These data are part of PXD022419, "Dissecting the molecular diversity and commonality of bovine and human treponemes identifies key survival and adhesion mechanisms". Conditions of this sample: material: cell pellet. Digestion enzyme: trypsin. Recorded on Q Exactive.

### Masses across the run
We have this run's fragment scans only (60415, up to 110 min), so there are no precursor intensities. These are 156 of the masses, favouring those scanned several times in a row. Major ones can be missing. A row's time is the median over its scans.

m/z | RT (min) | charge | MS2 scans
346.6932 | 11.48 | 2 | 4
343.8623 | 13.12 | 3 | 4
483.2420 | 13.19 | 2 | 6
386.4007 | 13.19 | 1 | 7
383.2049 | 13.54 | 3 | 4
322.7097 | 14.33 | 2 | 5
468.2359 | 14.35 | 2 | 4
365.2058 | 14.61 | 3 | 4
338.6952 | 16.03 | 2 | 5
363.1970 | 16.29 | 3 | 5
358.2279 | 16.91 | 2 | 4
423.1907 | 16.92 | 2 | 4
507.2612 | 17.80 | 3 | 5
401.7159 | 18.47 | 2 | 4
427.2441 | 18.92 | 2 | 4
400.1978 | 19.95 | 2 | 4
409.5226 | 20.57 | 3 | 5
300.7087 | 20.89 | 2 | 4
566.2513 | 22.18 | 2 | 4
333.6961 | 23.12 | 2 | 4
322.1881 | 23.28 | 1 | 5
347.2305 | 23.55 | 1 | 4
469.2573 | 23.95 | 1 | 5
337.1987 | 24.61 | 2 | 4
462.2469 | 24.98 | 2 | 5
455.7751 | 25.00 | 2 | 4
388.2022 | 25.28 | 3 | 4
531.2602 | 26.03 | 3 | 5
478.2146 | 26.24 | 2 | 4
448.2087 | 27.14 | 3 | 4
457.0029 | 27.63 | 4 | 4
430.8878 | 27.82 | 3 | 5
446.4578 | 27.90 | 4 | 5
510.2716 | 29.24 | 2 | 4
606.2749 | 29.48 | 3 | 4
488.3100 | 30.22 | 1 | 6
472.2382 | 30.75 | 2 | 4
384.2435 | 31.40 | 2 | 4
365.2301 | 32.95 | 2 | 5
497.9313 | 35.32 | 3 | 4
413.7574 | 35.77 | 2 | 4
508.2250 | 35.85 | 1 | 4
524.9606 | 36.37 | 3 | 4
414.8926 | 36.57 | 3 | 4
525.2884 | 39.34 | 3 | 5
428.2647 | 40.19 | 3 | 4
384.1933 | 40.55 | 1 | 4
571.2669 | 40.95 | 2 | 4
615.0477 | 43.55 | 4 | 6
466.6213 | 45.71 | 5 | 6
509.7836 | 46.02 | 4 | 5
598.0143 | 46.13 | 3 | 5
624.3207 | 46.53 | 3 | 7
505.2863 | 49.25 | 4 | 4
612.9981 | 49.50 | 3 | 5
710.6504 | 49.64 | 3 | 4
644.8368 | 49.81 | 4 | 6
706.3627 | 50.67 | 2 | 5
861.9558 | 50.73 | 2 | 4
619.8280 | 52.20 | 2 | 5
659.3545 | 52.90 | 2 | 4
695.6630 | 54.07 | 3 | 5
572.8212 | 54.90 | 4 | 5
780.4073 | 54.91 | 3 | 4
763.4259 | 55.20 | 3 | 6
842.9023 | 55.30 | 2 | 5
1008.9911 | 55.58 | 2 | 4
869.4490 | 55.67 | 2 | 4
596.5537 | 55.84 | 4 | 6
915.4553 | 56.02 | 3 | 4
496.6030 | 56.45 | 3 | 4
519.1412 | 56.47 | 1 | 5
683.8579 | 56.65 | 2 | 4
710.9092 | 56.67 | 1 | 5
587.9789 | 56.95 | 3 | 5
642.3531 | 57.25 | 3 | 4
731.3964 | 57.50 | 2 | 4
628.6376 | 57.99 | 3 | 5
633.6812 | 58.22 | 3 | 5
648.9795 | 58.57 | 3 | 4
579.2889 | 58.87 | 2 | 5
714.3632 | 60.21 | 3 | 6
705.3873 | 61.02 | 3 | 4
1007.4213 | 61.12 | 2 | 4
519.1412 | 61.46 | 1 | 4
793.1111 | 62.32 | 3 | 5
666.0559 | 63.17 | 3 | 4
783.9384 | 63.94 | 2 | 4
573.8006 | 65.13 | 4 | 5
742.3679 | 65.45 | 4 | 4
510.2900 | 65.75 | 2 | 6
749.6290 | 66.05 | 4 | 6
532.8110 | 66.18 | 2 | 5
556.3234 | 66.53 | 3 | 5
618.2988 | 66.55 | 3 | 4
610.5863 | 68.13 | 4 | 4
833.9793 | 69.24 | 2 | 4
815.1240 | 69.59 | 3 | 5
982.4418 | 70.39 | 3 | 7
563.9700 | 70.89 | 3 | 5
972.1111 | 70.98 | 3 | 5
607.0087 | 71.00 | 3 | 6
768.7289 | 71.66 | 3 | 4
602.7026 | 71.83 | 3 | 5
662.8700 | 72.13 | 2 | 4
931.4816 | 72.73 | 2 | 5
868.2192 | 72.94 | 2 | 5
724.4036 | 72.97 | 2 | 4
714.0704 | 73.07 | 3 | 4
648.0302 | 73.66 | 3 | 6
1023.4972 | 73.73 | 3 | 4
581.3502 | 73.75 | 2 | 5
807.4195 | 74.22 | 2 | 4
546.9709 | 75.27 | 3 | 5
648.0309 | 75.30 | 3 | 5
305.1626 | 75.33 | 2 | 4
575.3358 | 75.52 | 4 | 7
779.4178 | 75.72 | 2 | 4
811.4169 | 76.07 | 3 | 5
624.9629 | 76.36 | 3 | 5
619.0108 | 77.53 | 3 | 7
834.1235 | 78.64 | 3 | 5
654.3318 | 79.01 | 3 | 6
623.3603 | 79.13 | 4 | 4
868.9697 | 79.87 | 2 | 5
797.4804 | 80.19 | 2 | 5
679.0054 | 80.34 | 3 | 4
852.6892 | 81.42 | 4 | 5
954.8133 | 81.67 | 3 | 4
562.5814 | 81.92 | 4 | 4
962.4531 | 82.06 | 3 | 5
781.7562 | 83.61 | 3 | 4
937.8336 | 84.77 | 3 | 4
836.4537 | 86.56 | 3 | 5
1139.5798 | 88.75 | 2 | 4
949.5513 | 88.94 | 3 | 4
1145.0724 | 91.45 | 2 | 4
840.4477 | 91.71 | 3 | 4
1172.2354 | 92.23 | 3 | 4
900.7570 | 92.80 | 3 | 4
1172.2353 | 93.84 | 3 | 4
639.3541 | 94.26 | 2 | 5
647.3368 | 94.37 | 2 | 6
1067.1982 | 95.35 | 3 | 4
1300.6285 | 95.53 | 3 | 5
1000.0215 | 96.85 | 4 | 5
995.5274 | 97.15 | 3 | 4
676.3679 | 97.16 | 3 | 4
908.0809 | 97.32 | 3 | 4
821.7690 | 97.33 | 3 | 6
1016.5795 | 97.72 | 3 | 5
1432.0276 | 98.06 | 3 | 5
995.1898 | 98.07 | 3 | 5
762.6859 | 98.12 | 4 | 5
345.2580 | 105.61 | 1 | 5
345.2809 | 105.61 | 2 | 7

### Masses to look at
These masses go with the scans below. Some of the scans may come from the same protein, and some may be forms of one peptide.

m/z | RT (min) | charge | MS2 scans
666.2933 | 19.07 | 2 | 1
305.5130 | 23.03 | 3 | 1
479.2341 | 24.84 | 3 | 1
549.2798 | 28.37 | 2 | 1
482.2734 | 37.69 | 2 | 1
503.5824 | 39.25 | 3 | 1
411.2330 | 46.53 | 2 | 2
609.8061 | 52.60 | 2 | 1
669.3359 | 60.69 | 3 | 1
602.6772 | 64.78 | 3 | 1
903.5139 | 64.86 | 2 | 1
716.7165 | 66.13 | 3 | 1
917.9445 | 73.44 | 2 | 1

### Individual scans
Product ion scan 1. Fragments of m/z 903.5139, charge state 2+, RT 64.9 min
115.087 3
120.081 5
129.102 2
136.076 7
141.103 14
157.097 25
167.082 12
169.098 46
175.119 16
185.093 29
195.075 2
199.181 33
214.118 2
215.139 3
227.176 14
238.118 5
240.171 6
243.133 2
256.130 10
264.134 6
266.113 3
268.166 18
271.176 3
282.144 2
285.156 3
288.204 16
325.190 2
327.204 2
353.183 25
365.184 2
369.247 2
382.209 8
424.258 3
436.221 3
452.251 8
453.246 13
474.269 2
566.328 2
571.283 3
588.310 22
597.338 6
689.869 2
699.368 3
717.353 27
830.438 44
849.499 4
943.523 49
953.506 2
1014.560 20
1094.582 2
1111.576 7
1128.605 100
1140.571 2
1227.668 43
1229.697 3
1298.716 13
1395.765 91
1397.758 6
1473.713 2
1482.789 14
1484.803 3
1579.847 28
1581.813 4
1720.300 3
What each peak is:
141.103  internal-PA-CO
157.097  internal-PS-CO
167.082  internal-PS-H2O
169.098  internal-PA
175.119  y1
185.093  internal-PS
199.181  a2
214.118  internal-VN
215.139  internal-LE-CO
227.176  b2
238.118  internal-SPA-H2O
243.133  internal-LE
256.130  internal-SPA
264.134  internal-PSP-H2O
268.166  internal-PAV
271.176  y2-NH3
282.144  internal-PSP
285.156  internal-AVN
288.204  y2
353.183  internal-PSPA
382.209  internal-PAVN
452.251  internal-PSPAV
453.246  internal-PAVNA
474.269  y4
566.328  internal-PAVNAL
571.283  y5-NH3
588.310  y5
689.869  y13-NH3++
717.353  y6
830.438  y7
943.523  y8
1014.560  y9
1111.576  y10-NH3
1128.605  y10
1227.668  y11
1298.716  y12
1395.765  y13
1482.789  y14
1579.847  y15
Best match: ILPSPAVNALLENGELR
Confidence in the match: 99%
Source protein: Uncharacterized protein (FUT82_07795, A0A0B7GPS7, Treponema phagedenis)

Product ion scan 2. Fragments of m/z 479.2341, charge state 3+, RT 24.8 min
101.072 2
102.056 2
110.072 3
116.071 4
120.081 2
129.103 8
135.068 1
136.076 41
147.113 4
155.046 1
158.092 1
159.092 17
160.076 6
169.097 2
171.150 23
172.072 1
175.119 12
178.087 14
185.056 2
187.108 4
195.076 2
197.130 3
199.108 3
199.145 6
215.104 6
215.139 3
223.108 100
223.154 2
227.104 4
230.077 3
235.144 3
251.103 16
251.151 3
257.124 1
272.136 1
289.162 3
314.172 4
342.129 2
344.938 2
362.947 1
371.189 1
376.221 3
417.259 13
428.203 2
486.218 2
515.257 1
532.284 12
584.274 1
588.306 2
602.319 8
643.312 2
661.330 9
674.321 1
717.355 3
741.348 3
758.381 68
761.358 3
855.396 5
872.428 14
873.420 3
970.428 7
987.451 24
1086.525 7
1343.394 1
What each peak is:
102.056  immonium E
136.076  immonium Y
158.092  y1-NH3
171.150  internal-VV-CO
175.119  y1
187.108  internal-VD-CO
199.108  internal-PE-CO
199.145  internal-VV
215.104  internal-VD
223.108  a2
227.104  internal-PE
230.077  internal-DN
251.103  b2
272.136  y2-NH3
289.162  y2
314.172  internal-VVD
342.129  internal-PED
417.259  y3
428.203  y7-NH3++
515.257  y4-NH3
532.284  y4
643.312  y5-H2O
661.330  y5
741.348  y6-NH3
758.381  y6
855.396  y7-NH3
872.428  y7
970.428  y8-NH3
987.451  y8
1086.525  y9
Best match: SYVVDNPEDKNR
Confidence in the match: 99%
Source protein: Uncharacterized protein (FUT82_07795, A0A0B7GPS7, Treponema phagedenis)

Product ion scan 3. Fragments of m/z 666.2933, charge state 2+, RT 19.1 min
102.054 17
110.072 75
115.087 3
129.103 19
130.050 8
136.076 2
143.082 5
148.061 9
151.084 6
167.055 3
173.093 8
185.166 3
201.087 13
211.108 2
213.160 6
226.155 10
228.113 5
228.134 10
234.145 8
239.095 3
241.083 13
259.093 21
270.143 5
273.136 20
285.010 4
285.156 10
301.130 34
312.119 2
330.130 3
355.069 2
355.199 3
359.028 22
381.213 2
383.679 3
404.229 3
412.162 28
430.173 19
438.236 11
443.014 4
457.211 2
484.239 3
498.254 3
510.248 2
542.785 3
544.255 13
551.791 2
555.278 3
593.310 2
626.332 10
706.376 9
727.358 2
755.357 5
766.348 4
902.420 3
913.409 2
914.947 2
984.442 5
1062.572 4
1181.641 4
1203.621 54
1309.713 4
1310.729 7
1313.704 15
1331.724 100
What each peak is:
102.054  immonium E
110.072  immonium H
130.050  y1-H2O
136.076  immonium Y
148.061  y1
259.093  y2-H2O
273.136  a2
301.130  b2
330.130  y3-H2O
355.199  internal-EPK
383.679  b6-H2O++
412.162  b3-H2O
430.173  b3
457.211  b7++
484.239  internal-EPKE
555.278  internal-PKEEA
766.348  b6-H2O
902.420  y8
913.409  b7
984.442  b8
Best match: HYEPKEEAAEE
Confidence in the match: 99%
Source protein: Uncharacterized protein (FUT82_07795, A0A0B7GPS7, Treponema phagedenis)

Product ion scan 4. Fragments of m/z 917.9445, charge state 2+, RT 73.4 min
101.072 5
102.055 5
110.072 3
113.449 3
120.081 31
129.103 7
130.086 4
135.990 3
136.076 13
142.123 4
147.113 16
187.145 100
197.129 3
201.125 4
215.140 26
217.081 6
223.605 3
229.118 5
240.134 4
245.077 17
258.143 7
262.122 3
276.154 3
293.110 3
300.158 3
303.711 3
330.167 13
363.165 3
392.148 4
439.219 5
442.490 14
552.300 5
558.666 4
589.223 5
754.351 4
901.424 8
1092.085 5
What each peak is:
102.055  immonium E
120.081  immonium F
129.103  y1-H2O
130.086  y1-NH3
136.076  immonium Y
147.113  y1
187.145  a2
197.129  b2-H2O
201.125  internal-ID-CO
215.140  b2
217.081  internal-DE-CO
229.118  internal-ID
245.077  internal-DE
258.143  y2-H2O
276.154  y2
330.167  b3
363.165  internal-FNT
392.148  internal-DEF
439.219  y3
552.300  y4
754.351  y6
901.424  y7
Best match: TIDEFNTIFSDIYEK
Confidence in the match: 99%
Source protein: DNA replication and repair protein RecF (recF, A0AAE6IR10, Treponema phagedenis)

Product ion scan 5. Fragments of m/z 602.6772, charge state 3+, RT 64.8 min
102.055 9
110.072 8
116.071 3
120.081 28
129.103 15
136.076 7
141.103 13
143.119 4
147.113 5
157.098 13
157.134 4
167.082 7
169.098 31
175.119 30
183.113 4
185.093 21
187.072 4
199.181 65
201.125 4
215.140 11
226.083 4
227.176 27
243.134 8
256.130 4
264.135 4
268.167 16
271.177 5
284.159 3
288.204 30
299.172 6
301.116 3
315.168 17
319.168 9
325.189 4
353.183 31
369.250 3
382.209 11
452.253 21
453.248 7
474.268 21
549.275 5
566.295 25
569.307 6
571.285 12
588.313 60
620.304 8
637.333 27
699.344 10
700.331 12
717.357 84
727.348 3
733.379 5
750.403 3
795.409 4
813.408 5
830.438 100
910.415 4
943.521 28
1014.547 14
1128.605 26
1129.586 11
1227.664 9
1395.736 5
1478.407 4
Same neutral mass as scan 1, in a different charge state and at about the same time. Recurring here: scan 1's y4, y5, y6, y7, y8, y9, y10 and y11.
What each peak is:
102.055  immonium E
141.103  internal-PA-CO
157.098  internal-PS-CO
167.082  internal-PS-H2O
169.098  internal-PA
175.119  y1
185.093  internal-PS
187.072  internal-GE
199.181  a2
215.140  internal-LE-CO
227.176  b2
243.134  internal-LE
256.130  internal-SPA
268.167  internal-PAV
271.177  y2-NH3
288.204  y2
299.172  internal-NAL
301.116  internal-ENG
353.183  internal-PSPA
382.209  internal-PAVN
452.253  internal-PSPAV
453.248  internal-PAVNA
474.268  y4
566.295  internal-PSPAVN
571.285  y5-NH3
588.313  y5
699.344  y6-H2O
700.331  y6-NH3
717.357  y6
733.379  y14-NH3++
813.408  y7-NH3
830.438  y7
943.521  y8
1014.547  y9
1128.605  y10
1227.664  y11
Best match: ILPSPAVNALLENGELR
Confidence in the match: 99%
Source protein: Uncharacterized protein (FUT82_07795, A0A0B7GPS7, Treponema phagedenis)

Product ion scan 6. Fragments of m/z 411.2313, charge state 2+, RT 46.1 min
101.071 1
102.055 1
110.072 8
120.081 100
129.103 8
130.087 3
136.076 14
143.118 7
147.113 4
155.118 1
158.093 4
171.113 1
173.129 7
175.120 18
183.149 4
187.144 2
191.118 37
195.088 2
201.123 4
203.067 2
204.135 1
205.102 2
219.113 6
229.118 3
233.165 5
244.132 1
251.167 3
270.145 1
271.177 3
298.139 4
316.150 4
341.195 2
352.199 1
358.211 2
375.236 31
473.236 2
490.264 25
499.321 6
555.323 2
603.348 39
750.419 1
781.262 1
What each peak is:
120.081  immonium F
158.093  y1-NH3
173.129  internal-SI-CO
175.120  y1
191.118  a2
201.123  internal-SI
203.067  internal-DS
219.113  b2
229.118  internal-LD
271.177  y2-NH3
298.139  internal-LDS-H2O
316.150  internal-LDS
358.211  y3-NH3
375.236  y3
473.236  y4-NH3
490.264  y4
603.348  y5
750.419  y6
Best match: AFLDSIR
Confidence in the match: 99%
Source protein: AAA family ATPase (FUT82_04970, A0AAE6M8D5, Treponema phagedenis)

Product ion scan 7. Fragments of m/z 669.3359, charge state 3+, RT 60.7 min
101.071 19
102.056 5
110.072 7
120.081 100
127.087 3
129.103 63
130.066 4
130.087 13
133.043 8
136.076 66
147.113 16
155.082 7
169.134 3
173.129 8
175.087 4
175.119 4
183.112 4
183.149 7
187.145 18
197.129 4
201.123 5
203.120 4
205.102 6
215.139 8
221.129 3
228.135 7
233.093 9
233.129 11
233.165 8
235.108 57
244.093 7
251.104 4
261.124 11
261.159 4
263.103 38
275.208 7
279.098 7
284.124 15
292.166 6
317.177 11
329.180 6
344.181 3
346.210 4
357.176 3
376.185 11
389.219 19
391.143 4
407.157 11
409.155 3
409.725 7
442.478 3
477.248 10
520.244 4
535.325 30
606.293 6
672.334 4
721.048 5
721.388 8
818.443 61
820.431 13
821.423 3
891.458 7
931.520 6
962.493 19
What each peak is:
101.071  immonium Q
102.056  immonium E
120.081  immonium F
127.087  internal-PG-CO
129.103  y1-H2O
130.087  y1-NH3
133.043  immonium C(cam)
136.076  immonium Y
147.113  y1
155.082  internal-PG
233.129  internal-PY-CO
233.165  internal-LF-CO
244.093  internal-DQ
251.104  a2
261.124  internal-PY
261.159  internal-LF
275.208  y2
279.098  b2
284.124  internal-PGE
292.166  internal-YK
357.176  internal-DQL
389.219  internal-QLF
391.143  internal-FC[+57.0215]T-H2O
407.157  b3
409.155  internal-FC[+57.0215]T
409.725  y7++
520.244  b4
535.325  y4
672.334  internal-PGEPYK
721.388  y6
818.443  y7
931.520  y8
Best match: YDQLFC[+57.0215]TFLPGEPYKK
Confidence in the match: 90%
Source protein: DNA replication and repair protein RecF (recF, A0AAE6IR10, Treponema phagedenis)

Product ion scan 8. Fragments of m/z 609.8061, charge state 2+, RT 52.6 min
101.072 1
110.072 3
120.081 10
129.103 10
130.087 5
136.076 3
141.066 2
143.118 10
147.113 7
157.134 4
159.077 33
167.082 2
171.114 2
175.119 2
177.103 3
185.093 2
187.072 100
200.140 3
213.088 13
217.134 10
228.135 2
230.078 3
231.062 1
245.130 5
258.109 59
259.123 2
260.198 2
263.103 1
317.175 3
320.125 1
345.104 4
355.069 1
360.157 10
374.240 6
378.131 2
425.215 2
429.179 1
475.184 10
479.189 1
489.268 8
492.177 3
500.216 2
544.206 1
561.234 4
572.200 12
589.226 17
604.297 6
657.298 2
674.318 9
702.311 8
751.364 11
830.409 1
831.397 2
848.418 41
What each peak is:
120.081  immonium F
129.103  y1-H2O
130.087  y1-NH3
147.113  y1
159.077  a2
187.072  b2
200.140  internal-NI-CO
217.134  internal-PF-CO
228.135  internal-NI
230.078  internal-DN
231.062  internal-DD
245.130  internal-PF
258.109  b3
260.198  y2
263.103  internal-FD
345.104  internal-DDN
360.157  internal-PFD
374.240  y3
378.131  internal-FDD
475.184  internal-PFDD
489.268  y4
492.177  internal-FDDN
589.226  internal-PFDDN
604.297  y5
702.311  internal-PFDDNI
751.364  y6
830.409  y7-H2O
831.397  y7-NH3
848.418  y7
Best match: DAALPFDDNIK
Confidence in the match: 99%
Source protein: Uncharacterized protein (FUT82_07795, A0A0B7GPS7, Treponema phagedenis)

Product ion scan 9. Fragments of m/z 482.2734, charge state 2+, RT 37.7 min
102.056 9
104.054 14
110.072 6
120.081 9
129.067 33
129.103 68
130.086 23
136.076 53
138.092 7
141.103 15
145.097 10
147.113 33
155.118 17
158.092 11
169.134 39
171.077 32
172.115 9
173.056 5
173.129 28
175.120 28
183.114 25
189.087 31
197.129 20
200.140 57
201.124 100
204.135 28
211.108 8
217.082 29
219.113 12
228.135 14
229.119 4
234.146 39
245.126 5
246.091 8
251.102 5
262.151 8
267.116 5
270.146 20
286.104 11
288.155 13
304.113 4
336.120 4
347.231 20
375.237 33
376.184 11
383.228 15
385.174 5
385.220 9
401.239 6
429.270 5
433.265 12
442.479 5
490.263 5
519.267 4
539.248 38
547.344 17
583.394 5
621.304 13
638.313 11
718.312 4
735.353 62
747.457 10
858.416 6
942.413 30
What each peak is:
129.103  y1-H2O
130.086  y1-NH3
147.113  y1
189.087  a2
217.082  b2
234.146  y2
286.104  b3-H2O
304.113  b3
347.231  y3
547.344  y5
747.457  y7
Best match: TDSISIISK
Confidence in the match: 99%
Source protein: DNA replication and repair protein RecF (recF, A0AAE6IR10, Treponema phagedenis)

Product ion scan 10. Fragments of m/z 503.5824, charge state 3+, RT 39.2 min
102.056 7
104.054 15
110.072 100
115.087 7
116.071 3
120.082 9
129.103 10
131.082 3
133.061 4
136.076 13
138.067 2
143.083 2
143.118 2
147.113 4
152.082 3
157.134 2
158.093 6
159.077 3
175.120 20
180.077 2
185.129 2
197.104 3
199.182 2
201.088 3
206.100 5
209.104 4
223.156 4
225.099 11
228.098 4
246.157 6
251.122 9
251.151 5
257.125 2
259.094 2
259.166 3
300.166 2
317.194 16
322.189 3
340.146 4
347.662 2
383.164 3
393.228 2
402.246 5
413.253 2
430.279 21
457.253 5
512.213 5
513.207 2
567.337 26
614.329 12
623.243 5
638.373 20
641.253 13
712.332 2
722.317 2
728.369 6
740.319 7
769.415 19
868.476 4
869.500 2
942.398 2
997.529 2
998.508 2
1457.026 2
What each peak is:
102.056  immonium E
104.054  immonium M
110.072  immonium H
115.087  internal-AA-CO
131.082  internal-SA-CO
143.083  internal-AA
157.134  internal-LA-CO
158.093  y1-NH3
159.077  internal-SA
175.120  y1
185.129  internal-LA
197.104  a2
201.088  internal-AE
209.104  internal-AH
223.156  internal-HL-CO
225.099  b2
246.157  y2
251.151  internal-HL
259.094  internal-EE
300.166  y3-NH3
317.194  y3
322.189  internal-AHL
340.146  internal-MAH
383.164  b4
393.228  internal-AHLA
413.253  y4-NH3
430.279  y4
512.213  b5
567.337  y5
623.243  b6-H2O
638.373  y6
641.253  b6
712.332  a7
722.317  b7-H2O
740.319  b7
769.415  y7
868.476  y8
942.398  b9
997.529  y9
Best match: HSSAEEVMAHLAAR
Confidence in the match: 99%
Source protein: DNA replication and repair protein RecF (recF, A0AAE6IR10, Treponema phagedenis)

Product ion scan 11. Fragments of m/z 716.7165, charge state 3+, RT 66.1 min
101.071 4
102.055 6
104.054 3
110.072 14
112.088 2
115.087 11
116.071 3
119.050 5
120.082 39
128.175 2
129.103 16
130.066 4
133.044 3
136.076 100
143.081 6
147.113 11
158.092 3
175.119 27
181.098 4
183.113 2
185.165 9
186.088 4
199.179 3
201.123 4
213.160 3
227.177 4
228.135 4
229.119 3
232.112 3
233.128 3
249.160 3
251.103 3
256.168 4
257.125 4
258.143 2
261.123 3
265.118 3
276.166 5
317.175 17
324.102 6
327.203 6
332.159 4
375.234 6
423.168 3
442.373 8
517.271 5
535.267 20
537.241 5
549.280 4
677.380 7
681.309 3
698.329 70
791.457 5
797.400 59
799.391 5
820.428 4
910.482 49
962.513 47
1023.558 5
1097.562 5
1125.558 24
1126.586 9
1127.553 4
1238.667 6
What each peak is:
110.072  immonium H
112.088  immonium R-NH3
115.087  a2
133.044  immonium C(cam)
136.076  immonium Y
143.081  b2
158.092  y1-NH3
175.119  y1
183.113  internal-VT-H2O
185.165  internal-LV-CO
199.179  internal-LL-CO
201.123  internal-VT
213.160  internal-LV
227.177  internal-LL
228.135  internal-NL
256.168  b3
276.166  y2
324.102  internal-YC[+57.0215]
327.203  b4
375.234  y3
423.168  internal-VYC[+57.0215]
535.267  y4
677.380  b7
681.309  y5-NH3
698.329  y5
797.400  y6
910.482  y7
962.513  b10
1023.558  y8
1125.558  b11
1238.667  b12
Best match: AAIAVHNLGDYLLVYC[+57.0215]VTR
Confidence in the match: 99%
Source protein: Uncharacterized protein (FUT82_07795, A0A0B7GPS7, Treponema phagedenis)

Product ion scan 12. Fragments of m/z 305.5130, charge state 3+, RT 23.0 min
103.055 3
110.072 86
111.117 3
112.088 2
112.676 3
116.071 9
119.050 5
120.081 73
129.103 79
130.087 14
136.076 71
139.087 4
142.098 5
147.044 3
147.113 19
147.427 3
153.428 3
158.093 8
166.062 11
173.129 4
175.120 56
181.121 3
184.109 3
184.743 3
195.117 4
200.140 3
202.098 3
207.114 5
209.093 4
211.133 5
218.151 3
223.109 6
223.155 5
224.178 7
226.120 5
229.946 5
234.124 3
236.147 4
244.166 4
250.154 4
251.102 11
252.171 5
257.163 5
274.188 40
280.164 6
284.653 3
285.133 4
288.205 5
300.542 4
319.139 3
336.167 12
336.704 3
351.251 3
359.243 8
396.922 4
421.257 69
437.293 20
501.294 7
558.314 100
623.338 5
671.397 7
What each peak is:
110.072  immonium H
112.088  immonium R-NH3
120.081  immonium F
158.093  y1-NH3
175.120  y1
211.133  y3++
226.120  b2-H2O
257.163  y2-NH3
274.188  y2
285.133  internal-HF
421.257  y3
558.314  y4
623.338  b5-H2O
671.397  y5
Best match: DKIHFVR
Confidence in the match: 98%
Source protein: DNA replication and repair protein RecF (recF, A0AAE6IR10, Treponema phagedenis)

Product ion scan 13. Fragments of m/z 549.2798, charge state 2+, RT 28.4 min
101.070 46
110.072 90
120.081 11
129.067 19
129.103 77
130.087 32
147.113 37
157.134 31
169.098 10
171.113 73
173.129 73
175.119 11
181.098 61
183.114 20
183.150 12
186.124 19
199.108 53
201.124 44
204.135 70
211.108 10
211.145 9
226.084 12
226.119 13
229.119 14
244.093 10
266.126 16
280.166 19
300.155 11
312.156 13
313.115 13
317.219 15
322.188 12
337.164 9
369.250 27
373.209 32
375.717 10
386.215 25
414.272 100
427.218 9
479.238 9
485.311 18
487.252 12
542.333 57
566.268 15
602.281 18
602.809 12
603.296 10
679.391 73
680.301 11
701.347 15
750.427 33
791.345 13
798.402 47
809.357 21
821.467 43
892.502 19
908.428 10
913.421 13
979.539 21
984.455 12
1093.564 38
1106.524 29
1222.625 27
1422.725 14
What each peak is:
129.103  y1-H2O
130.087  y1-NH3
147.113  y1
157.134  a2
300.155  b3
373.209  y3
487.252  y4
602.281  y5
701.347  y6
798.402  y7
913.421  y8
Best match: IADPVDNPEK
Confidence in the match: 90%
Source protein: Uncharacterized protein (FUT82_07795, A0A0B7GPS7, Treponema phagedenis)
Likely also present: GAPTVENSAAAHGAPLGK (3+, m/z 549.96): b2 129.067, y2 204.135, b3 226.119, y3 317.219, y4 414.272, y5 485.311, y6 542.333, y7 679.391, y8 750.427, y9 821.467, y10 892.502, y11 979.539, b12 1106.524, y13 1222.625

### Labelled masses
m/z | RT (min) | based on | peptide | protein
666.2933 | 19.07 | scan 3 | HYEPKEEAAEE | Uncharacterized protein (A0A0B7GPS7)
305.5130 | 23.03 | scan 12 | DKIHFVR | recF
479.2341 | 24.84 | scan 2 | SYVVDNPEDKNR | Uncharacterized protein (A0A0B7GPS7)
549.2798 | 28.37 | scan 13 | IADPVDNPEK | Uncharacterized protein (A0A0B7GPS7)
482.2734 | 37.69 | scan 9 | TDSISIISK | recF
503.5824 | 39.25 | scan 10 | HSSAEEVMAHLAAR | recF
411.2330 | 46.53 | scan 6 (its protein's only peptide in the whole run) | AFLDSIR | AAA family ATPase (A0AAE6M8D5) (rests on one peptide)
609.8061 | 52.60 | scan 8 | DAALPFDDNIK | Uncharacterized protein (A0A0B7GPS7)
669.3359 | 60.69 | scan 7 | YDQLFC[+57.0215]TFLPGEPYKK | recF
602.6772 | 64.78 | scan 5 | ILPSPAVNALLENGELR | Uncharacterized protein (A0A0B7GPS7)
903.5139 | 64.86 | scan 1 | ILPSPAVNALLENGELR | Uncharacterized protein (A0A0B7GPS7)
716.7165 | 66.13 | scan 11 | AAIAVHNLGDYLLVYC[+57.0215]VTR | Uncharacterized protein (A0A0B7GPS7)
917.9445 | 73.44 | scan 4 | TIDEFNTIFSDIYEK | recF

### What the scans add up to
- Scans 1, 2, 3, 5, 8, 11 and 13: 6 peptides of Uncharacterized protein (FUT82_07795, A0A0B7GPS7, Treponema phagedenis). These scans cover residues 21-31, 37-53, 137-158, 212-230 and 261-271 of its 271 residues.
- Scans 4, 7, 9, 10 and 12: 5 peptides of DNA replication and repair protein RecF (recF, A0AAE6IR10, Treponema phagedenis). These scans cover residues 79-87, 192-206, 223-236, 253-259 and 322-337 of its 356 residues.